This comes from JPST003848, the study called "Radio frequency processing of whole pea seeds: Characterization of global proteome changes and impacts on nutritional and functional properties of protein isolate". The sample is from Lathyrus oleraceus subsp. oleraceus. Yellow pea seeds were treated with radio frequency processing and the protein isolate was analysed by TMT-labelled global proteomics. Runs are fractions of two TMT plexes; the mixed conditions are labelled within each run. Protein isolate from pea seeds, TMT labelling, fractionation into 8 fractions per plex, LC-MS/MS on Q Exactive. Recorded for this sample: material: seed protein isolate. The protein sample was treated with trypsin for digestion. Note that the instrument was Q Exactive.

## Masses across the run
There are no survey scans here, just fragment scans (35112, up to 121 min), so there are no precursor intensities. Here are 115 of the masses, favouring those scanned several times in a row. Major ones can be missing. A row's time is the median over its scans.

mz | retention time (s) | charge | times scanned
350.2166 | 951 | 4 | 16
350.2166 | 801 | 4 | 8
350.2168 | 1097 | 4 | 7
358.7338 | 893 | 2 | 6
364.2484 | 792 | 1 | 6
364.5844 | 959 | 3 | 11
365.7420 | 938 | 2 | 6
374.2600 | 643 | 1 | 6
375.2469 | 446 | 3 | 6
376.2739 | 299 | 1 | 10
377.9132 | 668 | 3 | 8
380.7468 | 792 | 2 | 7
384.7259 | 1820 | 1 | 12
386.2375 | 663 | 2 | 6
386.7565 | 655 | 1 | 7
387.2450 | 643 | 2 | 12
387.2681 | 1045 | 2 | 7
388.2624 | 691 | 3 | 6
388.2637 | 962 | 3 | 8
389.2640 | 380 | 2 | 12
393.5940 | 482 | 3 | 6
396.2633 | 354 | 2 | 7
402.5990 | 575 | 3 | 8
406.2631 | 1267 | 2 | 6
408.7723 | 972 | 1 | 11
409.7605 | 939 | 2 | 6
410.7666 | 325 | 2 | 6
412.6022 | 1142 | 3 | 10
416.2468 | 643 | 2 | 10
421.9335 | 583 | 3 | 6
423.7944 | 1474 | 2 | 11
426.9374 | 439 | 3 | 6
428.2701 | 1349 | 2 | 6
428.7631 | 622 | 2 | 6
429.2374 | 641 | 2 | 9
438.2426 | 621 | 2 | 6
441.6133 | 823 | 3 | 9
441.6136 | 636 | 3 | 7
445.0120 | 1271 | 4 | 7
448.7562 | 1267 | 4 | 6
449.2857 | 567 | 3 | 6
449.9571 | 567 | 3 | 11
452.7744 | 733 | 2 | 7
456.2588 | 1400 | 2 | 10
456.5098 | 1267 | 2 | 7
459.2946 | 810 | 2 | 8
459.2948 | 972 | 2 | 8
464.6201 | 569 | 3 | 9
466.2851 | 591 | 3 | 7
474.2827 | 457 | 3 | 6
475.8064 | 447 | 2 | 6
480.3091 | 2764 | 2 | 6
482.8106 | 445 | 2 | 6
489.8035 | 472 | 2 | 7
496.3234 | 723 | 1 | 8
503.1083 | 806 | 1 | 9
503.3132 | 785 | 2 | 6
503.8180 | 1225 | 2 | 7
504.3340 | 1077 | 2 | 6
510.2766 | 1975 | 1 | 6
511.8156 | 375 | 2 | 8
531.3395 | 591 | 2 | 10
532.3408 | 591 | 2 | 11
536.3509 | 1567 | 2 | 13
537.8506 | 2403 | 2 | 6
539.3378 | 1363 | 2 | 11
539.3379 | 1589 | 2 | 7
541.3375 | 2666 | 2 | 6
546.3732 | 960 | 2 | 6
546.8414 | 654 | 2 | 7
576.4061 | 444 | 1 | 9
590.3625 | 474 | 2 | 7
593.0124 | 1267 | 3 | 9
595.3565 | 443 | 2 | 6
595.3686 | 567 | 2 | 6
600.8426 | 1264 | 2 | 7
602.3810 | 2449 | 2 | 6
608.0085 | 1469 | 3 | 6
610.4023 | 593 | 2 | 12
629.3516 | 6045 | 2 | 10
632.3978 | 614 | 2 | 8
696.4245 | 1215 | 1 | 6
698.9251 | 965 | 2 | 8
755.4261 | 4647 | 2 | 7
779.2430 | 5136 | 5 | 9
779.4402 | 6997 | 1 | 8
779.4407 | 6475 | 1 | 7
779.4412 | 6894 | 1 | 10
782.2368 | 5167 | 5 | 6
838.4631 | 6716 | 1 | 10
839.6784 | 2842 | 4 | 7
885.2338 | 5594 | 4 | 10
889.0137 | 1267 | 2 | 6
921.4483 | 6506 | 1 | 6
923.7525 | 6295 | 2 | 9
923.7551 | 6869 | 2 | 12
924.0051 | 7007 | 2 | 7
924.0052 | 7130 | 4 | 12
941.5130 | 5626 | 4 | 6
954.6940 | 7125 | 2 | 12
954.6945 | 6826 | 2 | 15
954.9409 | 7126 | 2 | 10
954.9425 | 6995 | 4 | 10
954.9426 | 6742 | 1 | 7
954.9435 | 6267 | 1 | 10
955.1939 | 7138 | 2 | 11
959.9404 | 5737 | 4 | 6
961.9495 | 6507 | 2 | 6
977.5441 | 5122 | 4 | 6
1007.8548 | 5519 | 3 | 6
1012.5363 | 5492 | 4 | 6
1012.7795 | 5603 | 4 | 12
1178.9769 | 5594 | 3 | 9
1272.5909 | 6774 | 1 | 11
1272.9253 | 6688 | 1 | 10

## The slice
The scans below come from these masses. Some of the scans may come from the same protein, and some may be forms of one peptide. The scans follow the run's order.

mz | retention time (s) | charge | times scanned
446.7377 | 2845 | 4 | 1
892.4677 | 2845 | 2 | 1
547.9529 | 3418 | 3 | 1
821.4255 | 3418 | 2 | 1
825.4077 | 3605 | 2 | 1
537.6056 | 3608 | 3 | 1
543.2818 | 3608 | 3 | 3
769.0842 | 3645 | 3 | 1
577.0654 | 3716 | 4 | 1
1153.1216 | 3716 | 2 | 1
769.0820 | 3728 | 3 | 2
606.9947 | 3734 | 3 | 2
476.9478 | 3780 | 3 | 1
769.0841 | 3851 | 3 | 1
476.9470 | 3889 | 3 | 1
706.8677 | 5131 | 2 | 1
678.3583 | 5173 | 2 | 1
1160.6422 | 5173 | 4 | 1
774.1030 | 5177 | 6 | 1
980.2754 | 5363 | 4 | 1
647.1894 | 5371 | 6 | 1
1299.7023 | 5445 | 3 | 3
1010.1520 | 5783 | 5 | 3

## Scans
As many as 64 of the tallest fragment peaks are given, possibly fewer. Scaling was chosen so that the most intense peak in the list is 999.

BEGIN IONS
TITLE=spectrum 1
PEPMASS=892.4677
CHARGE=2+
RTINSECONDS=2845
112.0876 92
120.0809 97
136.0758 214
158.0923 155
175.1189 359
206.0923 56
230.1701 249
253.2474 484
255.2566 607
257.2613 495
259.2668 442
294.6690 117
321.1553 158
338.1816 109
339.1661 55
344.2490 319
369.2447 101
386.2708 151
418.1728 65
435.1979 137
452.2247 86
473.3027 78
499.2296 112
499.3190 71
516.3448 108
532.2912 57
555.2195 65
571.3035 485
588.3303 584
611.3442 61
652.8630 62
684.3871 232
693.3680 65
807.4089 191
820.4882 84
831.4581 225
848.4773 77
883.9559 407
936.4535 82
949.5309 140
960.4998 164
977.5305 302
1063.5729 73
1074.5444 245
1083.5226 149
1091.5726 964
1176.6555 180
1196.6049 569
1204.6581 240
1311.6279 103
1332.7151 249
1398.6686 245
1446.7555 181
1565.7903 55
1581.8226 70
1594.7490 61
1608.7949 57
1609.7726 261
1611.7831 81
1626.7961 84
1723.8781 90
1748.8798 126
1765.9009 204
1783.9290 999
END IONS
Peaks accounted for:
- R-NH3 immonium, 112.0876
- F immonium, 120.0809
- Y immonium, 136.0758
- y1-NH3, 158.0923
- y1, 175.1189
- cleaved tag, 230.1701
- y2-NH3, 321.1553
- y2, 338.1816
- b1, 386.2708
- y3-NH3, 435.1979
- y3, 452.2247
- b2, 473.3027
- b3-NH3, 571.3035
- b3, 588.3303
- b4-NH3, 684.3871
- y5, 693.3680
- y6, 807.4089
- a5, 820.4882
- b5-NH3, 831.4581
- b5, 848.4773
- p-NH3 2+, 883.9559
- y7, 936.4535
- a6, 949.5309
- b6-NH3, 960.4998
- b6, 977.5305
- a7, 1063.5729
- b7-NH3, 1074.5444
- y8, 1083.5226
- b7, 1091.5726
- a8, 1176.6555
- y9, 1196.6049
- b8, 1204.6581
- y10, 1311.6279
- b9, 1332.7151
- y11, 1398.6686
- b10, 1446.7555
- p, 1783.9290
Peptide candidates: {"(tmt)-RSDLFENLQNYR": "99%"}
Protein: Convicilin (cvc, Q9M3X6) (or a close relative)

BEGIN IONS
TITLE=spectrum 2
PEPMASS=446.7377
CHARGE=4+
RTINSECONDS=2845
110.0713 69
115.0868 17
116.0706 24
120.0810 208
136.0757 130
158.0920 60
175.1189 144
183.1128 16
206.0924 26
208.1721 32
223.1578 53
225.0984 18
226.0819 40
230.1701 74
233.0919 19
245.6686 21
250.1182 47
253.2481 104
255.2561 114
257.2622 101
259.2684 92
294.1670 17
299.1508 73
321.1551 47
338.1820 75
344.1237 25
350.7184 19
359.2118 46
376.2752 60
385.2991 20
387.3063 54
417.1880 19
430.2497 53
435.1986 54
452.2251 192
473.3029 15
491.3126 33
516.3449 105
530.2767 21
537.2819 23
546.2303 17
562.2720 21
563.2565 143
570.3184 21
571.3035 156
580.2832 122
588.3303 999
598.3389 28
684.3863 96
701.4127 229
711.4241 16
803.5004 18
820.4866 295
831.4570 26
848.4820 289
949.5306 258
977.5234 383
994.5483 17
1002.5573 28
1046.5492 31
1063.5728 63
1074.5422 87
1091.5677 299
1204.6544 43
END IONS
The same neutral mass as scan 1, at another charge and at about the same time. Recurring here: scan 1's b3, b5, b6, b7, b8, y1, y2 and y3.
Peaks accounted for:
- F immonium, 120.0810
- Y immonium, 136.0757
- y1-NH3, 158.0920
- y1, 175.1189
- cleaved tag, 230.1701
- y2-NH3, 321.1551
- y2, 338.1820
- y3-NH3, 435.1986
- y3, 452.2251
- b2, 473.3029
- b7-H2O 2+, 537.2819
- y4-H2O, 562.2720
- y4-NH3, 563.2565
- b3-H2O, 570.3184
- b3-NH3, 571.3035
- y4, 580.2832
- b3, 588.3303
- b4-NH3, 684.3863
- b4, 701.4127
- a5, 820.4866
- b5-NH3, 831.4570
- b5, 848.4820
- a6, 949.5306
- b6, 977.5234
- a7, 1063.5728
- b7-NH3, 1074.5422
- b7, 1091.5677
- b8, 1204.6544
Peptide candidates: {"(tmt)-RSDLFENLQNYR": "99%"}
Protein: Convicilin (cvc, Q9M3X6) (or a close relative)

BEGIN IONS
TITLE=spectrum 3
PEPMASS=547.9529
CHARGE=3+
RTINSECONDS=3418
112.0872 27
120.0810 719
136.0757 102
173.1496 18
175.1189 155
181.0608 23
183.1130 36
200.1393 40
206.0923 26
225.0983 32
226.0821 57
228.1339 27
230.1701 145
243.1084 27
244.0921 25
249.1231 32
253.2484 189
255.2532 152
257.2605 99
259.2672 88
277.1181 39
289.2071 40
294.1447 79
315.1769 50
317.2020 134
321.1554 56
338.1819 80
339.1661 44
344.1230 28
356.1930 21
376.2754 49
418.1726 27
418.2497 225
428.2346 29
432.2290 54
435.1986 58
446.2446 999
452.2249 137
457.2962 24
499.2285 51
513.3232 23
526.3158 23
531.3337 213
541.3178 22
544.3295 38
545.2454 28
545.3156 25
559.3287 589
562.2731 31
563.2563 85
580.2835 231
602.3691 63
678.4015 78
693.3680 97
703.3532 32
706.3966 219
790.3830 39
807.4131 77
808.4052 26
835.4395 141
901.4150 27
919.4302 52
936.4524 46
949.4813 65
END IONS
Peaks accounted for: none made
Peptide candidates: not identified

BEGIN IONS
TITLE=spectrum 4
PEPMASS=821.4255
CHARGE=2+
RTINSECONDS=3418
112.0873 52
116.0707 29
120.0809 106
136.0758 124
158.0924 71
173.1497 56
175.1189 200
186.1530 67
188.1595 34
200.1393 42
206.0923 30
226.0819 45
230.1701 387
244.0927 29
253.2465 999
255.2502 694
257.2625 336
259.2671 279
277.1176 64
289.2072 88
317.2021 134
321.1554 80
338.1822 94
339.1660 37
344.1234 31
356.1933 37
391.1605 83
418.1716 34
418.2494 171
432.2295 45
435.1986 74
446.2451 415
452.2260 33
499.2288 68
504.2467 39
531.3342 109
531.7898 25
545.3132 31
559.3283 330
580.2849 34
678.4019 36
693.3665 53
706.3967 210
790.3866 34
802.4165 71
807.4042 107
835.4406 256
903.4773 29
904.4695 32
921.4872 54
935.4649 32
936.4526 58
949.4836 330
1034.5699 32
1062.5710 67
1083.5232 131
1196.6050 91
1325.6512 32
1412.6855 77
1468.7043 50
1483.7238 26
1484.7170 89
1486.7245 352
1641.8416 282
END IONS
Peaks accounted for: none made
Peptide candidates: unassigned

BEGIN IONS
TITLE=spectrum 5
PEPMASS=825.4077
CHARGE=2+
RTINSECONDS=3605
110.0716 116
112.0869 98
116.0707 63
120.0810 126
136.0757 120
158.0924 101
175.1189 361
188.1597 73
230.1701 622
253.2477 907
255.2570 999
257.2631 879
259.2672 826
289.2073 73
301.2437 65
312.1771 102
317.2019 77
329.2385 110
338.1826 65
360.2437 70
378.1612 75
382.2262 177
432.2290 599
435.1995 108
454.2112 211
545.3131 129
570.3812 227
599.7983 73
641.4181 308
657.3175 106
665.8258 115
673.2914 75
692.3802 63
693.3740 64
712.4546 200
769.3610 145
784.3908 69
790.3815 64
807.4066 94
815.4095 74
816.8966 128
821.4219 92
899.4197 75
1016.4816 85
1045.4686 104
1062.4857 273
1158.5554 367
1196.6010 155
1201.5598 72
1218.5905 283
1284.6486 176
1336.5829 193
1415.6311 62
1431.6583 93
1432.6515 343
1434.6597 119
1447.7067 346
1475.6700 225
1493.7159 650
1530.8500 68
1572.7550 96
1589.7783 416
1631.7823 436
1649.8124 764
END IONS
Against scan 1, this peptide measures about 134.12 Da lighter. The peaks in common include scan 1's y1, y2, y5 and y6.
Peaks accounted for:
- R-NH3 immonium, 112.0869
- F immonium, 120.0810
- Y immonium, 136.0757
- y1-NH3, 158.0924
- y1, 175.1189
- cleaved tag, 230.1701
- a1, 289.2073
- b1, 317.2019
- y2, 338.1826
- b2, 432.2290
- y3-NH3, 435.1995
- b3, 545.3131
- b4, 692.3802
- y5, 693.3740
- y6-NH3, 790.3815
- y6, 807.4066
- p-NH3 2+, 816.8966
- y9-NH3, 1201.5598
- y9, 1218.5905
- p, 1649.8124
Peptide candidates: {"(tmt)-SDLFENLQNYR, carrying a sodium ion in place of a proton (+21.982 Da) at an undetermined site": "90%"}
Protein: Convicilin (cvc, Q9M3X6) (or a close relative)

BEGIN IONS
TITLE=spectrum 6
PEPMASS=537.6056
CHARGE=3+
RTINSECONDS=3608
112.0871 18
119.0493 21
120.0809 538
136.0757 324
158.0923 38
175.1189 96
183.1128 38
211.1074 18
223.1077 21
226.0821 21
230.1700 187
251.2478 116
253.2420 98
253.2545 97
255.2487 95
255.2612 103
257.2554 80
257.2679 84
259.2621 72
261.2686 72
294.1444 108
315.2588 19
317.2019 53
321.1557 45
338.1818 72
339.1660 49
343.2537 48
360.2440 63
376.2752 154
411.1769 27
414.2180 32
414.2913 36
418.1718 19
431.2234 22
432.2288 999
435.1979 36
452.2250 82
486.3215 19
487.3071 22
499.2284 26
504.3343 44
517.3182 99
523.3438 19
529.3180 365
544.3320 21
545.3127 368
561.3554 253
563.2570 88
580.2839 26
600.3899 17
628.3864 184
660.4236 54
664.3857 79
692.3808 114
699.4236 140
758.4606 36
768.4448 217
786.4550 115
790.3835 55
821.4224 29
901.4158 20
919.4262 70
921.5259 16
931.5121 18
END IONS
Relative to scan 5, this peptide measures about 39.01 Da lighter. The peaks in common include scan 5's b1, b2, b3, b4, y1 and y2.
Peaks accounted for:
- R-NH3 immonium, 112.0871
- F immonium, 120.0809
- Y immonium, 136.0757
- y1-NH3, 158.0923
- y1, 175.1189
- int N(-nh3)L-CO, 183.1128
- int N(-nh3)L, 211.1074
- cleaved tag, 230.1700
- b1, 317.2019
- y2-NH3, 321.1557
- y2, 338.1818
- int N(-nh3)LQ, 339.1660
- b2-H2O, 414.2180
- b2, 432.2288
- y3-NH3, 435.1979
- y3, 452.2250
- a3, 517.3182
- b3, 545.3127
- y4-NH3, 563.2570
- y4, 580.2839
- a4, 664.3857
- b4, 692.3808
- y6, 790.3835
- b5, 821.4224
- b6-NH3, 901.4158
- y7, 919.4262
Peptide candidates: {"(tmt)-SDLFEN(-nh3)LQNYR": "70%"}
Protein: Convicilin (cvc, Q9M3X6) (or a close relative), if the peptide is right

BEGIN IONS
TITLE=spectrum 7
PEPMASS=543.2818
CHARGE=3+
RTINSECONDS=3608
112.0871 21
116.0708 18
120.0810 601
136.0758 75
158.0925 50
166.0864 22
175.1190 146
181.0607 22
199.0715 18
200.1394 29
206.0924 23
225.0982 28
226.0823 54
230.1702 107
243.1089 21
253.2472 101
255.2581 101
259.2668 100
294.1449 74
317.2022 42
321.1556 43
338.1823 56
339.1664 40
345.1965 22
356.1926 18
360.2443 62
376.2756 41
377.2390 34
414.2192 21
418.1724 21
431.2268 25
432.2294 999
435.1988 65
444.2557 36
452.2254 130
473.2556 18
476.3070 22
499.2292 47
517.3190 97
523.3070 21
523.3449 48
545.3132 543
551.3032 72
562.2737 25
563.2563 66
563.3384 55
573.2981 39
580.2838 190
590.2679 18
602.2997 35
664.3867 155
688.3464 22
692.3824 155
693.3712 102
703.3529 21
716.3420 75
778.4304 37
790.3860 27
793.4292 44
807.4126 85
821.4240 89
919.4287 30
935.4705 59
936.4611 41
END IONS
Relative to scan 5, the neutral mass is about 21.98 Da lighter. Recurring here: scan 5's b1, b2, b3, b4, y1, y2, y5 and y6.
Peaks accounted for:
- R-NH3 immonium, 112.0871
- F immonium, 120.0810
- Y immonium, 136.0758
- y1-NH3, 158.0925
- y1, 175.1190
- cleaved tag, 230.1702
- int QN, 243.1089
- b1, 317.2022
- y2-NH3, 321.1556
- y2, 338.1823
- int NLQ, 356.1926
- b2-H2O, 414.2192
- b2, 432.2294
- y3-NH3, 435.1988
- y3, 452.2254
- a3, 517.3190
- b3, 545.3132
- y4-H2O, 562.2737
- y4-NH3, 563.2563
- y4, 580.2838
- a4, 664.3867
- b4, 692.3824
- y5, 693.3712
- y6-NH3, 790.3860
- a5, 793.4292
- y6, 807.4126
- b5, 821.4240
- y7-NH3, 919.4287
- b6, 935.4705
- y7, 936.4611
Peptide candidates: {"(tmt)-SDLFENLQNYR": "99%"}
Protein: Convicilin (cvc, Q9M3X6) (or a close relative)

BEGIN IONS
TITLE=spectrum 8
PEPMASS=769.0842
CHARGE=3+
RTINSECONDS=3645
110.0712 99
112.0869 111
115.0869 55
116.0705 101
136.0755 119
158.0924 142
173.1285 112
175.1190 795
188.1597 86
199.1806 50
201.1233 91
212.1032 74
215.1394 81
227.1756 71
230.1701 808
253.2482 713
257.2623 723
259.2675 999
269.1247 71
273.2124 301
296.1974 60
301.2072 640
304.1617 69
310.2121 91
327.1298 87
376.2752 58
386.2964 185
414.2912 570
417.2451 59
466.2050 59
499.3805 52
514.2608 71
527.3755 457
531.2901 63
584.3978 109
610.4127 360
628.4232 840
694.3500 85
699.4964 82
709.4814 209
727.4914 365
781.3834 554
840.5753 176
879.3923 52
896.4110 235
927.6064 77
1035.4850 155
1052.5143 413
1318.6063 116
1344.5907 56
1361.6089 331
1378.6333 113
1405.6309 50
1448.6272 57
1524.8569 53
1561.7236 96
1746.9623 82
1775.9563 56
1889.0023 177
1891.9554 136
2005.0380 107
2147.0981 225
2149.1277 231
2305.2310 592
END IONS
Peaks accounted for:
- R-NH3 immonium, 112.0869
- Y immonium, 136.0755
- y1-NH3, 158.0924
- int TV-CO, 173.1285
- y1, 175.1190
- int IL-CO, 199.1806
- int TV, 201.1233
- int PN, 212.1032
- int LT, 215.1394
- int IL, 227.1756
- cleaved tag, 230.1701
- a1, 273.2124
- b1, 301.2072
- y2, 304.1617
- int PND, 327.1298
- a2, 386.2964
- b2, 414.2912
- y3, 417.2451
- a3, 499.3805
- y4-NH3, 514.2608
- b3, 527.3755
- y4, 531.2901
- b4-H2O, 610.4127
- b4, 628.4232
- y5, 694.3500
- a5, 699.4964
- b5-H2O, 709.4814
- b5, 727.4914
- y6, 781.3834
- b6, 840.5753
- y7-NH3, 879.3923
- y7, 896.4110
- b7, 927.6064
- y8-NH3, 1035.4850
- y8, 1052.5143
- y11-NH3, 1361.6089
- y11, 1378.6333
- y12-NH3, 1448.6272
- b12, 1524.8569
- y13-NH3, 1561.7236
- b15, 1889.0023
- y16, 1891.9554
- y17, 2005.0380
- p, 2305.2310
Peptide candidates: {"(tmt)-AILTVLSPNDRN(deam)SYNLER": "99%"}
Protein: Convicilin (cvc, Q9M3X6) (or a close relative)

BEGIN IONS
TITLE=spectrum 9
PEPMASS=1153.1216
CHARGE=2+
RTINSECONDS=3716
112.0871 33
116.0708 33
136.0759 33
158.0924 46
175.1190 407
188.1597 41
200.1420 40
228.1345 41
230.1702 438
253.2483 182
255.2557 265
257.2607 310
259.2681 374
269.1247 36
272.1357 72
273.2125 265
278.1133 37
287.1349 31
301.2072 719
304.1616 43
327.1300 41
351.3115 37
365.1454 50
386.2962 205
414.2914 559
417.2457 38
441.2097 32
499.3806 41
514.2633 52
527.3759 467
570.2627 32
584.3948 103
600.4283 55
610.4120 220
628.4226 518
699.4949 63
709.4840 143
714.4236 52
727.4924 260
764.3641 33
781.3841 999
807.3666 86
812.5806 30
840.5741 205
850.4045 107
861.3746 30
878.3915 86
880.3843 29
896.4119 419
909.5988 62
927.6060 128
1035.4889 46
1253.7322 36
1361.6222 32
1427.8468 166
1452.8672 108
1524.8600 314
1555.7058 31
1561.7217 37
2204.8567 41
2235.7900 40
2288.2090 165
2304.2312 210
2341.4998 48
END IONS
The same neutral mass as scan 8, in a different charge state. Shared peaks include that scan's b6, b7, b12, y1, y2, y3, y6 and y7.
Peaks accounted for:
- R-NH3 immonium, 112.0871
- Y immonium, 136.0759
- y1-NH3, 158.0924
- y1, 175.1190
- int NL, 228.1345
- cleaved tag, 230.1702
- int DR, 272.1357
- a1, 273.2125
- int YN, 278.1133
- y2-NH3, 287.1349
- b1, 301.2072
- y2, 304.1616
- int PND, 327.1300
- int SYN, 365.1454
- a2, 386.2962
- b2, 414.2914
- y3, 417.2457
- a3, 499.3806
- y4-NH3, 514.2633
- b3, 527.3759
- a4, 600.4283
- b4-H2O, 610.4120
- b4, 628.4226
- a5, 699.4949
- b5-H2O, 709.4840
- b5, 727.4924
- y6-NH3, 764.3641
- y6, 781.3841
- a6, 812.5806
- b6, 840.5741
- y7, 896.4119
- b7-H2O, 909.5988
- b7, 927.6060
- y8-NH3, 1035.4889
- b10, 1253.7322
- b12, 1524.8600
- y13-NH3, 1561.7217
Peptide candidates: {"(tmt)-AILTVLSPNDRN(deam)SYNLER": "90%"}
Protein: Convicilin (cvc, Q9M3X6) (or a close relative)

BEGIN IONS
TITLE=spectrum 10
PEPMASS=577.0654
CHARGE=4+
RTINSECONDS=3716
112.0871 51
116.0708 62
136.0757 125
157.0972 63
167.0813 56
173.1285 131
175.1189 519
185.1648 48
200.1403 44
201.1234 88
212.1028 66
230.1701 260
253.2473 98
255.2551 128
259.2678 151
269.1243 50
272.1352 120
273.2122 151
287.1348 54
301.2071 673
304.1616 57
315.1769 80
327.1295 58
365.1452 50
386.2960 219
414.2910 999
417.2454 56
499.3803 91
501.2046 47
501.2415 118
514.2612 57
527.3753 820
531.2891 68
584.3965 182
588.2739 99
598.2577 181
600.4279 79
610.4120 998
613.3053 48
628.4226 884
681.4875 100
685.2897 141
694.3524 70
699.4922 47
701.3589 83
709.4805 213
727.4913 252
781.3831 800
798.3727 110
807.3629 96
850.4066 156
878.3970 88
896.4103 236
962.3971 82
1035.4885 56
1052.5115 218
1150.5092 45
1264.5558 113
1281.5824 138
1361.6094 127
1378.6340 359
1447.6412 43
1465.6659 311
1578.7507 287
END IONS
The same neutral mass as scan 8, in a different charge state. Shared peaks include scan 8's y2, y3, y4, y5, y6, y7, y8 and y11.
Peaks accounted for:
- R-NH3 immonium, 112.0871
- Y immonium, 136.0757
- int TV-CO, 173.1285
- y1, 175.1189
- int TV, 201.1234
- int PN, 212.1028
- cleaved tag, 230.1701
- int DR, 272.1352
- a1, 273.2122
- y2-NH3, 287.1348
- b1, 301.2071
- y2, 304.1616
- int PND, 327.1295
- int SYN, 365.1452
- a2, 386.2960
- b2, 414.2910
- y3, 417.2454
- a3, 499.3803
- int NDRN(deam), 501.2046
- y4-NH3, 514.2612
- b3, 527.3753
- y4, 531.2891
- int PNDRN(deam), 598.2577
- a4, 600.4279
- b4-H2O, 610.4120
- b4, 628.4226
- int PNDRN(deam)S, 685.2897
- y5, 694.3524
- a5, 699.4922
- b5-H2O, 709.4805
- b5, 727.4913
- y6, 781.3831
- y7-H2O, 878.3970
- y7, 896.4103
- y8-NH3, 1035.4885
- y8, 1052.5115
- y9-NH3, 1150.5092
- y10-NH3, 1264.5558
- y10, 1281.5824
- y11-NH3, 1361.6094
- y11, 1378.6340
- y12, 1465.6659
- y13, 1578.7507
Peptide candidates: {"(tmt)-AILTVLSPNDRN(deam)SYNLER": "98%"}
Protein: Convicilin (cvc, Q9M3X6) (or a close relative)

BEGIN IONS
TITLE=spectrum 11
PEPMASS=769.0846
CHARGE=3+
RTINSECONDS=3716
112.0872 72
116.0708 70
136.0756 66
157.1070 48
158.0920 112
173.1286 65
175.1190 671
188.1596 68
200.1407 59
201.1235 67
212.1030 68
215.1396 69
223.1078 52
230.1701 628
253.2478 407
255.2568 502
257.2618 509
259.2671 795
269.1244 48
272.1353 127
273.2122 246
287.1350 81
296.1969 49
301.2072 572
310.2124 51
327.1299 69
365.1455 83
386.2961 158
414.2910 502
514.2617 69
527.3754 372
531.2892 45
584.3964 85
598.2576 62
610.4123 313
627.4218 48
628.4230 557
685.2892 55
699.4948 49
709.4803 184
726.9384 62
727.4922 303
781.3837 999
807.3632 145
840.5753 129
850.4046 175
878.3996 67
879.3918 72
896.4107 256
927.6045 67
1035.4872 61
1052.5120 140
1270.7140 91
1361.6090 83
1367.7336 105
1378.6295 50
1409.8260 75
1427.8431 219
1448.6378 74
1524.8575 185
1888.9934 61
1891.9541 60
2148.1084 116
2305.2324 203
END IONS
Same neutral mass as scan 10, at another charge and at about the same time. Shared peaks include scan 10's b4, b5, y1, y4, y6, y7, y8 and y11.
Peaks accounted for:
- R-NH3 immonium, 112.0872
- Y immonium, 136.0756
- y1-H2O, 157.1070
- y1-NH3, 158.0920
- int TV-CO, 173.1286
- y1, 175.1190
- int TV, 201.1235
- int PN, 212.1030
- int LT, 215.1396
- cleaved tag, 230.1701
- int DR, 272.1353
- a1, 273.2122
- y2-NH3, 287.1350
- b1, 301.2072
- int PND, 327.1299
- int SYN, 365.1455
- a2, 386.2961
- b2, 414.2910
- y4-NH3, 514.2617
- b3, 527.3754
- y4, 531.2892
- int PNDRN(deam), 598.2576
- b4-H2O, 610.4123
- b4, 628.4230
- int PNDRN(deam)S, 685.2892
- a5, 699.4948
- b5-H2O, 709.4803
- b5, 727.4922
- y6, 781.3837
- b6, 840.5753
- y7-H2O, 878.3996
- y7-NH3, 879.3918
- y7, 896.4107
- b7, 927.6045
- y8-NH3, 1035.4872
- y8, 1052.5120
- y11-NH3, 1361.6090
- y11, 1378.6295
- b11, 1409.8260
- y12-NH3, 1448.6378
- b12, 1524.8575
- b15, 1888.9934
- y16, 1891.9541
- p, 2305.2324
Peptide candidates: {"(tmt)-AILTVLSPNDRN(deam)SYNLER": "99%"}
Protein: Convicilin (cvc, Q9M3X6) (or a close relative)

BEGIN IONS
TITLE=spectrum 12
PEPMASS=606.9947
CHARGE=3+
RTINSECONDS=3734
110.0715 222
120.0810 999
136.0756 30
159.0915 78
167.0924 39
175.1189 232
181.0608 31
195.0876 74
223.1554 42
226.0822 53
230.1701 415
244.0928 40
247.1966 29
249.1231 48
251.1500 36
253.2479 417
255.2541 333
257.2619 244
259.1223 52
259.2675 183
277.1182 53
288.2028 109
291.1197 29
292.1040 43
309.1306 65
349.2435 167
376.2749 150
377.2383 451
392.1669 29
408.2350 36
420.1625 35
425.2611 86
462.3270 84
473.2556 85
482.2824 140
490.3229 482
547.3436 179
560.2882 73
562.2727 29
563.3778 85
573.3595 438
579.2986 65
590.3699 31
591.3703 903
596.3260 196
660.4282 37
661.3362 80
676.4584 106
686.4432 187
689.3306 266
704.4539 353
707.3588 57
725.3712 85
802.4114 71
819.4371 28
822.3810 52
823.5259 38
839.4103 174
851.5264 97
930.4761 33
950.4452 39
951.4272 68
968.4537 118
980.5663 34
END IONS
Peaks accounted for:
- H immonium, 110.0715
- F immonium, 120.0810
- int GH-CO, 167.0924
- y1, 175.1189
- int GH, 195.0876
- int HI-CO, 223.1554
- int EN-H2O, 226.0822
- cleaved tag, 230.1701
- int EN, 244.0928
- int FE-CO, 249.1231
- int HI, 251.1500
- int FE, 277.1182
- y2, 288.2028
- int NGH, 309.1306
- a1, 349.2435
- b1, 377.2383
- y3-NH3, 408.2350
- y3, 425.2611
- a2, 462.3270
- y4, 482.2824
- b2, 490.3229
- a3, 563.3778
- b3-H2O, 573.3595
- y5-NH3, 579.2986
- b3, 591.3703
- y5, 596.3260
- a4, 676.4584
- b4-H2O, 686.4432
- b4, 704.4539
- y6-H2O, 707.3588
- y6, 725.3712
- y7-NH3, 822.3810
- a5, 823.5259
- y7, 839.4103
- b5, 851.5264
- y8-H2O, 950.4452
- y8-NH3, 951.4272
- y8, 968.4537
- b6, 980.5663
Peptide candidates: {"(tmt)-FLTLFENENGHIR": "99%"}
Protein: Convicilin (cvc, Q9M3X6) (or a close relative)

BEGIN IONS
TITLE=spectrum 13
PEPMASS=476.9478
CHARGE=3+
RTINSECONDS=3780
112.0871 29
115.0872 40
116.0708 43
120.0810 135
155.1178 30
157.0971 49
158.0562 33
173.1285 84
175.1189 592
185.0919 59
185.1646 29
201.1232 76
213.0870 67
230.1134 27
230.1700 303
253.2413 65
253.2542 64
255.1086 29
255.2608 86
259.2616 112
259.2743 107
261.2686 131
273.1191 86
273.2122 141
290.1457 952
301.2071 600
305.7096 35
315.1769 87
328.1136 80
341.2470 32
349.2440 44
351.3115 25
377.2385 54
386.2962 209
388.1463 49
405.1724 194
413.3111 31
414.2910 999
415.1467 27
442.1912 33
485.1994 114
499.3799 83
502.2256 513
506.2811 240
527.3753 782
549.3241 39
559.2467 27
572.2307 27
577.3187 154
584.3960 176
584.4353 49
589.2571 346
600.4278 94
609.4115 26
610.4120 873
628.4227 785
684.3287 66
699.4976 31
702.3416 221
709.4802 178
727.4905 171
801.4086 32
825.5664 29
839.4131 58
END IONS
Relative to scan 9, the neutral mass is about 876.41 Da lighter. Shared peaks include scan 9's b1, b2, b3, b4, b5 and y1.
Peaks accounted for:
- R-NH3 immonium, 112.0871
- int SP-CO, 157.0971
- int TV-CO, 173.1285
- y1, 175.1189
- int SP, 185.0919
- int TV, 201.1232
- int PN(deam), 213.0870
- cleaved tag, 230.1700
- y2-NH3, 273.1191
- a1, 273.2122
- y2, 290.1457
- b1, 301.2071
- int PN(deam)D, 328.1136
- a2, 386.2962
- y3-NH3, 388.1463
- y3, 405.1724
- b2, 414.2910
- int SPN(deam)D, 415.1467
- y4-NH3, 485.1994
- a3, 499.3799
- y4, 502.2256
- b3, 527.3753
- y5-NH3, 572.2307
- y5, 589.2571
- a4, 600.4278
- b4-H2O, 610.4120
- b4, 628.4227
- y6-H2O, 684.3287
- a5, 699.4976
- y6, 702.3416
- b5-H2O, 709.4802
- b5, 727.4905
- y7, 801.4086
Peptide candidates: {"(tmt)-AILTVLSPN(deam)DR": "99%"}
Protein: Convicilin (cvc, Q9M3X6) (or a close relative)

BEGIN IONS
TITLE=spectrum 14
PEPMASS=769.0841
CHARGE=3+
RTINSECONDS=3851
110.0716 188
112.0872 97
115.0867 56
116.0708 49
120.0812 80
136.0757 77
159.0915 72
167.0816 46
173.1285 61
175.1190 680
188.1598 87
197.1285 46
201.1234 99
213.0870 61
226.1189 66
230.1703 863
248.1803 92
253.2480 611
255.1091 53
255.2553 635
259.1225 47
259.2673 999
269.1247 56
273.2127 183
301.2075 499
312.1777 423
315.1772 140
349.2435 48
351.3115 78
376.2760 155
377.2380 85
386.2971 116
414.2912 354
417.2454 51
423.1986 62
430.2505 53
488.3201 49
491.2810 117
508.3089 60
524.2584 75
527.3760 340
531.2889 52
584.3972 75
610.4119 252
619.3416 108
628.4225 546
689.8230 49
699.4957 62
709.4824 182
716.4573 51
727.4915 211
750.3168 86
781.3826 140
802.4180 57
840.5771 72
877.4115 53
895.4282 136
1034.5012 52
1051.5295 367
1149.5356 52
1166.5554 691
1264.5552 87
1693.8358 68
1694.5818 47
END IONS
The same precursor as scan 8, but 3 min later. A modification may sit on another residue here, which would move the fragments between the two sites. Shared peaks include that scan's b3, b4, b5, b6, y1, y3, y4 and y6.
Peaks accounted for:
- R-NH3 immonium, 112.0872
- Y immonium, 136.0757
- int TV-CO, 173.1285
- y1, 175.1190
- int TV, 201.1234
- int PN(deam), 213.0870
- cleaved tag, 230.1703
- a1, 273.2127
- b1, 301.2075
- a2, 386.2971
- b2, 414.2912
- y3, 417.2454
- b3, 527.3760
- y4, 531.2889
- b4-H2O, 610.4119
- b4, 628.4225
- y11 2+, 689.8230
- a5, 699.4957
- b5-H2O, 709.4824
- b5, 727.4915
- y6, 781.3826
- b6, 840.5771
- y7-H2O, 877.4115
- y7, 895.4282
- y8-NH3, 1034.5012
- y8, 1051.5295
- y9-NH3, 1149.5356
- y9, 1166.5554
- y10-NH3, 1264.5552
Peptide candidates: {"(tmt)-AILTVLSPN(deam)DRNSYNLER": "90%"}
Protein: Convicilin (cvc, Q9M3X6) (or a close relative)

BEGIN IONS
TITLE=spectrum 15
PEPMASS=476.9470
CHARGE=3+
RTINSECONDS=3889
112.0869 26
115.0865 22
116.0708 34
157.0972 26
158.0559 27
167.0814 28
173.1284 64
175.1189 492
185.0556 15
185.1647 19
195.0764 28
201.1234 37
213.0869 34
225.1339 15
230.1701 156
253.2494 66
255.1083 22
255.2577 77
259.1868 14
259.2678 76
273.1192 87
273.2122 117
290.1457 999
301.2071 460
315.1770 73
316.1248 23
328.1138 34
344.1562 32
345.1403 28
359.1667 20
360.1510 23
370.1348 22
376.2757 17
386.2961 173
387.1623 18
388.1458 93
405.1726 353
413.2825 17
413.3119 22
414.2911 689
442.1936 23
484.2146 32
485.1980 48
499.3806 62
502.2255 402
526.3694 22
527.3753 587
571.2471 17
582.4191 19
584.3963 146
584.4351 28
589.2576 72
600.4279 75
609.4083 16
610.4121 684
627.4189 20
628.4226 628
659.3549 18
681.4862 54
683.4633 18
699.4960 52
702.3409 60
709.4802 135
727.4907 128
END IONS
The same precursor as scan 13, but 2 min later. Recurring here: that scan's b4, b5, y1, y2, y3, y4, y5 and y6.
Peaks accounted for:
- R-NH3 immonium, 112.0869
- int TV-CO, 173.1284
- y1, 175.1189
- int TV, 201.1234
- int PN(deam), 213.0869
- cleaved tag, 230.1701
- y2-NH3, 273.1192
- a1, 273.2122
- y2, 290.1457
- b1, 301.2071
- int PN(deam)D, 328.1138
- a2, 386.2961
- y3-H2O, 387.1623
- y3-NH3, 388.1458
- y3, 405.1726
- b2, 414.2911
- y4-H2O, 484.2146
- y4-NH3, 485.1980
- a3, 499.3806
- y4, 502.2255
- b3, 527.3753
- y5-H2O, 571.2471
- y5, 589.2576
- a4, 600.4279
- b4-H2O, 610.4121
- b4, 628.4226
- a5, 699.4960
- y6, 702.3409
- b5-H2O, 709.4802
- b5, 727.4907
Peptide candidates: {"(tmt)-AILTVLSPN(deam)DR": "99%"}
Protein: Convicilin (cvc, Q9M3X6) (or a close relative)

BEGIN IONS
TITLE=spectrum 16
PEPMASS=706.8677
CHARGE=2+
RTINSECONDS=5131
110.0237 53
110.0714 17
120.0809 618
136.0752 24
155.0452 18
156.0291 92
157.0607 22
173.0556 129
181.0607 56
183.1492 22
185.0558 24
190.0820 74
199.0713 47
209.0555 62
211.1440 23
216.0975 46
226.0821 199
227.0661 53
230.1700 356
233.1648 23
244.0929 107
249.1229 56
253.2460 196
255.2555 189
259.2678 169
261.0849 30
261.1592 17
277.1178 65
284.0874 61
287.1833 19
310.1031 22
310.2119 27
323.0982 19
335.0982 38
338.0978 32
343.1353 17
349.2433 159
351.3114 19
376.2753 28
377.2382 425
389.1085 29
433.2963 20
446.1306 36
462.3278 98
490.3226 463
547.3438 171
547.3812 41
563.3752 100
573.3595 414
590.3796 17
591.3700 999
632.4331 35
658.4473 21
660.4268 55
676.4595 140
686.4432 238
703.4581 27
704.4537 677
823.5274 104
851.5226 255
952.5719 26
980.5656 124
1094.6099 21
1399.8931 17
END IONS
Against scan 12, the neutral mass is about 406.24 Da lighter. Shared peaks include that scan's b1, b2, b3, b4, b5 and b6. Moved by the same mass: scan 12's y5 to 190.0820 (y2 here).
Peaks accounted for:
- F immonium, 120.0809
- y2-NH3, 173.0556
- y2, 190.0820
- int EN-CO, 216.0975
- int EN-H2O, 226.0821
- cleaved tag, 230.1700
- int LF-CO, 233.1648
- int EN, 244.0929
- int FE-CO, 249.1229
- int LF, 261.1592
- int FE, 277.1178
- a1, 349.2433
- b1, 377.2382
- a2, 462.3278
- b2, 490.3226
- a3, 563.3752
- b3-H2O, 573.3595
- b3, 591.3700
- a4, 676.4595
- b4-H2O, 686.4432
- b4, 704.4537
- a5, 823.5274
- b5, 851.5226
- a6, 952.5719
- b6, 980.5656
- b7, 1094.6099
Peptide candidates: {"(tmt)-FLTLFENENG": "99%"}
Protein: Convicilin (cvc, Q9M3X6) (or a close relative)

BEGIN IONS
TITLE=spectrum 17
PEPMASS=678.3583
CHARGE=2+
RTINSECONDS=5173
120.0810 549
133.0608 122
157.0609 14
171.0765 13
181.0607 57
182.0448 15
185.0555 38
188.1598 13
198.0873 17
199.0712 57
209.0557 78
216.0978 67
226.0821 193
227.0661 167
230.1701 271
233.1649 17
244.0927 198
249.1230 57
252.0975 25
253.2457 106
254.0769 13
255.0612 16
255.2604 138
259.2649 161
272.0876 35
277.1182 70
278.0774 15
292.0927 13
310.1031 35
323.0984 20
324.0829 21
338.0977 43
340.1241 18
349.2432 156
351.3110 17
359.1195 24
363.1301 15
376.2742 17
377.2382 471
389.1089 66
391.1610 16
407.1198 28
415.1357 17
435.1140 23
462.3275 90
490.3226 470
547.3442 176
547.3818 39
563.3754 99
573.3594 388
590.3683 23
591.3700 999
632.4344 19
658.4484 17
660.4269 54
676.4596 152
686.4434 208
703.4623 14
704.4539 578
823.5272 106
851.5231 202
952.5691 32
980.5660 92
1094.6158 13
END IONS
Compared with scan 16, the neutral mass is about 57.02 Da lighter. The peaks in common include that scan's b1, b2, b3, b4, b5, b6 and b7. Shifted by that mass: scan 16's y2 to 133.0608 (y1 here).
Peaks accounted for:
- F immonium, 120.0810
- y1, 133.0608
- cleaved tag, 230.1701
- y2-H2O, 244.0927
- int FE-CO, 249.1230
- int FE, 277.1182
- a1, 349.2432
- y3-NH3, 359.1195
- b1, 377.2382
- int FEN, 391.1610
- a2, 462.3275
- b2, 490.3226
- a3, 563.3754
- b3-H2O, 573.3594
- b3, 591.3700
- a4, 676.4596
- b4-H2O, 686.4434
- b4, 704.4539
- a5, 823.5272
- b5, 851.5231
- a6, 952.5691
- b6, 980.5660
- b7, 1094.6158
Peptide candidates: {"(tmt)-FLTLFENEN": "99%"}
Protein: Convicilin (cvc, Q9M3X6) (or a close relative)

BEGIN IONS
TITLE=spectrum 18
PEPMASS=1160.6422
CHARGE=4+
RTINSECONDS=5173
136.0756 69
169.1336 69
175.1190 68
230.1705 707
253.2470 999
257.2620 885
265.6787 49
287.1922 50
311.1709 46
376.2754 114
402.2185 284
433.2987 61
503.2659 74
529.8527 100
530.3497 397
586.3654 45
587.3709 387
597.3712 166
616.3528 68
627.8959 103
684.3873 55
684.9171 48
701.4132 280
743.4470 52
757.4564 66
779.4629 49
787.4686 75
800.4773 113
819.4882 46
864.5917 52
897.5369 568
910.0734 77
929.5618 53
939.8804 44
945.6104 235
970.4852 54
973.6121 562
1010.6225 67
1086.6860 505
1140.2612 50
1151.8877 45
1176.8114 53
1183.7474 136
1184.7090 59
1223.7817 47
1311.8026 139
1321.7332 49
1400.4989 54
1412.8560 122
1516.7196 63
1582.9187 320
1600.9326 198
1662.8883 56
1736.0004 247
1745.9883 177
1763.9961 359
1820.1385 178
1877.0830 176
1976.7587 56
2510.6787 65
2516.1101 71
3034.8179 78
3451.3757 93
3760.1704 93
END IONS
Peaks accounted for:
- Y immonium, 136.0756
- cleaved tag, 230.1705
- y3 2+, 265.6787
- b1, 287.1922
- int PVN, 311.1709
- y1, 376.2754
- b2, 402.2185
- y2, 433.2987
- b3, 503.2659
- y3, 530.3497
- y4, 587.3709
- b4, 616.3528
- b8 2+, 627.8959
- y5-NH3, 684.3873
- y5, 701.4132
- b11 2+, 757.4564
- y6, 800.4773
- y7, 897.5369
- y15 2+, 910.0734
- a5, 945.6104
- b5, 973.6121
- y8, 1010.6225
- b6, 1086.6860
- b7, 1183.7474
- b9, 1311.8026
- b10, 1412.8560
- b12-H2O, 1582.9187
- b12, 1600.9326
- a13, 1736.0004
- b13-H2O, 1745.9883
- b13, 1763.9961
- b14, 1877.0830
Peptide candidates: {"(tmt)-GDTIK(tmt)LPAGTTSYLVNQDDEEDLRLVDLVIPVNGPGK(tmt)": "99%"}
Protein: Convicilin (cvc, Q9M3X6)

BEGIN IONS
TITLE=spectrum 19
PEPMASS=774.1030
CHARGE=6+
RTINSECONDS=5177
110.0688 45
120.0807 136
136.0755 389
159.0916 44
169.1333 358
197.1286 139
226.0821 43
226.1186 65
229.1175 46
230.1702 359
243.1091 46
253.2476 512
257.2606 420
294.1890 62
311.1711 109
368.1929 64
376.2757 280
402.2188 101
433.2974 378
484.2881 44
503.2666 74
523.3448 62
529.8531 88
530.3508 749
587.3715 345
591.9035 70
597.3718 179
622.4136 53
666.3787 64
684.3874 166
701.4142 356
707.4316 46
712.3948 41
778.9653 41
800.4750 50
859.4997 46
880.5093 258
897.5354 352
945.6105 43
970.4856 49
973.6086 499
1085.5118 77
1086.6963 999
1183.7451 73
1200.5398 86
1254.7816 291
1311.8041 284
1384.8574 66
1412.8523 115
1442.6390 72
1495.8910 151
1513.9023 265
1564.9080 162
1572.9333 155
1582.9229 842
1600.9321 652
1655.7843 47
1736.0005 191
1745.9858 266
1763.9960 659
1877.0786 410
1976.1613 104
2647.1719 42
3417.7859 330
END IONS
The same neutral mass as scan 18, at another charge and at about the same time. Shared peaks include scan 18's b13, b14, y1, y2, y3, y4, y5 and y7.
Peaks accounted for:
- Y immonium, 136.0755
- int PV-CO, 169.1333
- int PV, 197.1286
- int PAG, 226.1186
- int DL, 229.1175
- cleaved tag, 230.1702
- int NQ, 243.1091
- y4 2+, 294.1890
- int PVN, 311.1711
- int PVNG, 368.1929
- y1, 376.2757
- b2, 402.2188
- y2, 433.2974
- int RLVD, 484.2881
- b3, 503.2666
- y3, 530.3508
- y4, 587.3715
- y5-NH3, 684.3874
- y5, 701.4142
- y7-NH3, 880.5093
- y7, 897.5354
- a5, 945.6105
- b5, 973.6086
- b6, 1086.6963
- b7, 1183.7451
- b8, 1254.7816
- b9, 1311.8041
- a10, 1384.8574
- b10, 1412.8523
- b11-H2O, 1495.8910
- b11, 1513.9023
- a12, 1572.9333
- b12-H2O, 1582.9229
- b12, 1600.9321
- a13, 1736.0005
- b13-H2O, 1745.9858
- b13, 1763.9960
- b14, 1877.0786
- b15, 1976.1613
- b27, 3417.7859
Peptide candidates: {"(tmt)-GDTIK(tmt)LPAGTTSYLVNQDDEEDLRLVDLVIPVNGPGK(tmt)": "90%"}
Protein: Convicilin (cvc, Q9M3X6)

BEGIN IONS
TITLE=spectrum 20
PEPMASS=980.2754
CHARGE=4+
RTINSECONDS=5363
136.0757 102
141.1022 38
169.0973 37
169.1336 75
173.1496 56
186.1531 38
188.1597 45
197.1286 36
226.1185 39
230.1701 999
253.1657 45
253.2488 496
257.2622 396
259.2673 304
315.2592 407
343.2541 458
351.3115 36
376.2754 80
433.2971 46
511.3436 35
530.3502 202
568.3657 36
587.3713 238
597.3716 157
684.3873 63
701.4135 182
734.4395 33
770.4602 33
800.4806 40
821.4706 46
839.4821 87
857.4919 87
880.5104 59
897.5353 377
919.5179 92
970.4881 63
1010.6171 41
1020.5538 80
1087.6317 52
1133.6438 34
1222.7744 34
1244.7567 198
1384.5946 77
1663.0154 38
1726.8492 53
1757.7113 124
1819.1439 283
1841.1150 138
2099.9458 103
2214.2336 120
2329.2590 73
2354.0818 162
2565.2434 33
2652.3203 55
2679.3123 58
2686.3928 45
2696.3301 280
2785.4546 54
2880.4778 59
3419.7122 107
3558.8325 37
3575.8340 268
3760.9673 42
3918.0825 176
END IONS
Compared with scan 18, the neutral mass is about 721.47 Da lighter. The peaks in common include that scan's y1, y2, y3, y4, y5, y6, y7 and y8.
Peaks accounted for:
- Y immonium, 136.0757
- int PA-CO, 141.1022
- int PA, 169.0973
- int PV-CO, 169.1336
- int PV, 197.1286
- int PAG, 226.1185
- cleaved tag, 230.1701
- a1, 315.2592
- b1, 343.2541
- y1, 376.2754
- y2, 433.2971
- b3, 511.3436
- y3, 530.3502
- b4, 568.3657
- y4, 587.3713
- y5-NH3, 684.3873
- y5, 701.4135
- b6, 770.4602
- y6, 800.4806
- b7-H2O, 839.4821
- b7, 857.4919
- y7-NH3, 880.5104
- y7, 897.5353
- y8, 1010.6171
- b8, 1020.5538
- y18-H2O 2+, 1087.6317
- b9, 1133.6438
- y10, 1222.7744
- b14, 1726.8492
- y15, 1819.1439
- b17, 2099.9458
- b22-NH3, 2679.3123
- y22, 2686.3928
- b22, 2696.3301
- y23, 2785.4546
- y31-NH3, 3558.8325
- y31, 3575.8340
- p, 3918.0825
Peptide candidates: {"(tmt)-LPAGTTSYLVNQDDEEDLRLVDLVIPVNGPGK(tmt), carrying a sodium ion in place of a proton (+21.982 Da) at an undetermined site": "90%"}
Protein: Convicilin (cvc, Q9M3X6)

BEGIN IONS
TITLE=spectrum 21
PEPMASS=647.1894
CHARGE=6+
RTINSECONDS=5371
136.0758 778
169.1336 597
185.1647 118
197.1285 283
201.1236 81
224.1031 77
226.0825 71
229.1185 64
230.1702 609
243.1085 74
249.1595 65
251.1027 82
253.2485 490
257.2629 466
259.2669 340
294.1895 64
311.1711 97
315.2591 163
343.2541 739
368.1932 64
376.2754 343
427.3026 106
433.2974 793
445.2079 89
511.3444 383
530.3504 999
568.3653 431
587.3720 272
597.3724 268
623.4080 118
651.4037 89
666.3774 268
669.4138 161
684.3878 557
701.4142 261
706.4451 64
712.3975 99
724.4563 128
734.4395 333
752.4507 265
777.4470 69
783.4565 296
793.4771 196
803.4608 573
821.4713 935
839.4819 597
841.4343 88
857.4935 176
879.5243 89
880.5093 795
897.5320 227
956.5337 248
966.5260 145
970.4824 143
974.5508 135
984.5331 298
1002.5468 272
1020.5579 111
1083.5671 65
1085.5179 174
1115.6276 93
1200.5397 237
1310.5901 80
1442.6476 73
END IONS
Peaks accounted for: none made
Peptide candidates: unassigned

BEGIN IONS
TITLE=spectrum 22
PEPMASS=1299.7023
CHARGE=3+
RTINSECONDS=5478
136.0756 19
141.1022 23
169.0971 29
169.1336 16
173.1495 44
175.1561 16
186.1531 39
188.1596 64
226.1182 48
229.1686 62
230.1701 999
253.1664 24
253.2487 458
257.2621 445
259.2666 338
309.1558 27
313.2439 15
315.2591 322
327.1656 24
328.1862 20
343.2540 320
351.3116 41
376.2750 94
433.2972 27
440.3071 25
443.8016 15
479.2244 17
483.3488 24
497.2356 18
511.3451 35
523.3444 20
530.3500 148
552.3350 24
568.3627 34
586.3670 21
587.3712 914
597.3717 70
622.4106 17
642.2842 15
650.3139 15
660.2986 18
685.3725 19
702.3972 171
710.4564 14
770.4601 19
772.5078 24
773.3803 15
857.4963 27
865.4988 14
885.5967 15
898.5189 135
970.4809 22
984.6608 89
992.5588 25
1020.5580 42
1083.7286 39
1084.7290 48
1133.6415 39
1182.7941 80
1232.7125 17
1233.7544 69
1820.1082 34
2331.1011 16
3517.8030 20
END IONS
Compared with scan 20, the neutral mass is about 20.99 Da lighter. The peaks in common include that scan's b6, b7, b8, b9, y1, y2, y3 and y4.
Peaks accounted for:
- Y immonium, 136.0756
- int PA-CO, 141.1022
- int PA, 169.0971
- int PAG, 226.1182
- cleaved tag, 230.1701
- a1, 315.2591
- int PAGT, 327.1656
- int LVD, 328.1862
- b1, 343.2540
- y1, 376.2750
- y2, 433.2972
- b2, 440.3071
- a3, 483.3488
- b3, 511.3451
- y3, 530.3500
- b4, 568.3627
- y4, 587.3712
- y5-NH3, 685.3725
- y5, 702.3972
- b6, 770.4601
- b7, 857.4963
- y7, 898.5189
- a8, 992.5588
- b8, 1020.5580
- b9, 1133.6415
- b10, 1232.7125
- y15, 1820.1082
Peptide candidates: {"(tmt)-LPAGTTSYLVNQDDEEDLRLVDLVIPVN(deam)GPGK(tmt)": "99%"}
Protein: Convicilin (cvc, Q9M3X6)

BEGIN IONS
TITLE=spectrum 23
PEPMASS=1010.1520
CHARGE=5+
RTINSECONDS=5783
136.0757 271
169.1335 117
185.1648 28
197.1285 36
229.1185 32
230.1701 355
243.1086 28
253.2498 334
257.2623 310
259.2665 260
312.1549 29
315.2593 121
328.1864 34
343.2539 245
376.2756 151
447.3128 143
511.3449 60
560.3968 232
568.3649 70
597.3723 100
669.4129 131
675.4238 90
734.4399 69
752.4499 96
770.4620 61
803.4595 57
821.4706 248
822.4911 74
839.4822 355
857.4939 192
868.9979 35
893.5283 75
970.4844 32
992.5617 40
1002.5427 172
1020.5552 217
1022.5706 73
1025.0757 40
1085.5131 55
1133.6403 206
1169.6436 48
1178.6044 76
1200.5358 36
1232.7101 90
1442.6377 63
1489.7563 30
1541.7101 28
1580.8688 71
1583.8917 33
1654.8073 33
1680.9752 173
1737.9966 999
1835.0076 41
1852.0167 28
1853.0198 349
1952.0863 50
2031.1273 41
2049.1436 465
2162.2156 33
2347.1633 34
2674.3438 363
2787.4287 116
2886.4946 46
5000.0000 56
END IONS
Relative to scan 20, this peptide measures about 1128.65 Da heavier. The peaks in common include scan 20's b1, b3, b4, b6, b7, b8, b9 and y1.
Peaks accounted for:
- Y immonium, 136.0757
- int PV-CO, 169.1335
- int PV, 197.1285
- int DL, 229.1185
- cleaved tag, 230.1701
- int NQ, 243.1086
- a1, 315.2593
- int LVD, 328.1864
- b1, 343.2539
- y1, 376.2756
- y2, 447.3128
- b3, 511.3449
- y3, 560.3968
- b4, 568.3649
- b5, 669.4129
- y4, 675.4238
- b6-H2O, 752.4499
- b6, 770.4620
- y5, 822.4911
- b7-H2O, 839.4822
- b7, 857.4939
- y6, 893.5283
- a8, 992.5617
- b8-H2O, 1002.5427
- b8, 1020.5552
- y7, 1022.5706
- b9, 1133.6403
- y8, 1169.6436
- b10, 1232.7101
- y11, 1680.9752
- y12, 1737.9966
- y13-NH3, 1835.0076
- y15-NH3, 2031.1273
- b19, 2347.1633
- b22, 2674.3438
- b23, 2787.4287
- b24, 2886.4946
Peptide candidates: {"(tmt)-LPAGTTSYLVNQDDEEDLRLVDLVIPVNGPGK(tmt)FEAFDLAK(tmt)": "99%"}
Protein: Convicilin (cvc, Q9M3X6)

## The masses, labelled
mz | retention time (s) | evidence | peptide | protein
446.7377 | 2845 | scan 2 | (tmt)-RSDLFENLQNYR | cvc (or a close relative)
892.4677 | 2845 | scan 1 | (tmt)-RSDLFENLQNYR | cvc (or a close relative)
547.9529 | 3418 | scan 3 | unknown | -
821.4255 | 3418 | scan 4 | unknown | -
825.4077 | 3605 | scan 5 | (tmt)-SDLFENLQNYR plus a sodium ion in place of a proton (+21.982 Da), site not determined | cvc (or a close relative)
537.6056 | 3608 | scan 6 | (tmt)-SDLFEN(-nh3)LQNYR (uncertain) | cvc (or a close relative), if the peptide is right
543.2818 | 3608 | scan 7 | (tmt)-SDLFENLQNYR | cvc (or a close relative)
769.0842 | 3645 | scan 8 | (tmt)-AILTVLSPNDRN(deam)SYNLER | cvc (or a close relative)
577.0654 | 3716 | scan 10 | (tmt)-AILTVLSPNDRN(deam)SYNLER | cvc (or a close relative)
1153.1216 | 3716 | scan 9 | (tmt)-AILTVLSPNDRN(deam)SYNLER | cvc (or a close relative)
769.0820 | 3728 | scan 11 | (tmt)-AILTVLSPNDRN(deam)SYNLER | cvc (or a close relative)
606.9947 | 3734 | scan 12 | (tmt)-FLTLFENENGHIR | cvc (or a close relative)
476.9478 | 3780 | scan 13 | (tmt)-AILTVLSPN(deam)DR | cvc (or a close relative)
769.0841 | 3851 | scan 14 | (tmt)-AILTVLSPN(deam)DRNSYNLER | cvc (or a close relative)
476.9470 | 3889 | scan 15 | (tmt)-AILTVLSPN(deam)DR | cvc (or a close relative)
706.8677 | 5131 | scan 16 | (tmt)-FLTLFENENG | cvc (or a close relative)
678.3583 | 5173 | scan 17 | (tmt)-FLTLFENEN | cvc (or a close relative)
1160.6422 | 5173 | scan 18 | (tmt)-GDTIK(tmt)LPAGTTSYLVNQDDEEDLRLVDLVIPVNGPGK(tmt) | cvc
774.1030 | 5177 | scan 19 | (tmt)-GDTIK(tmt)LPAGTTSYLVNQDDEEDLRLVDLVIPVNGPGK(tmt) | cvc
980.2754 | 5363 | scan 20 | (tmt)-LPAGTTSYLVNQDDEEDLRLVDLVIPVNGPGK(tmt) with a sodium ion in place of a proton (+21.982 Da); the site is not settled | cvc
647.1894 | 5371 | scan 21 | unknown | -
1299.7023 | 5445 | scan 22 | (tmt)-LPAGTTSYLVNQDDEEDLRLVDLVIPVN(deam)GPGK(tmt) | cvc
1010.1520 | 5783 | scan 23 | (tmt)-LPAGTTSYLVNQDDEEDLRLVDLVIPVNGPGK(tmt)FEAFDLAK(tmt) | cvc

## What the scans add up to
- Scans 1, 2, 5, 7, 8, 9, 10, 11, 12, 13, 14, 15, 16, 17, 18, 19, 20, 22 and 23: 10 peptides of Convicilin (cvc, Q9M3X6). These scans cover residues 210-222, 230-241 and 271-333 of its 613 residues. 7 of the peptides could also come from a close relative. Scan 6 may belong here too.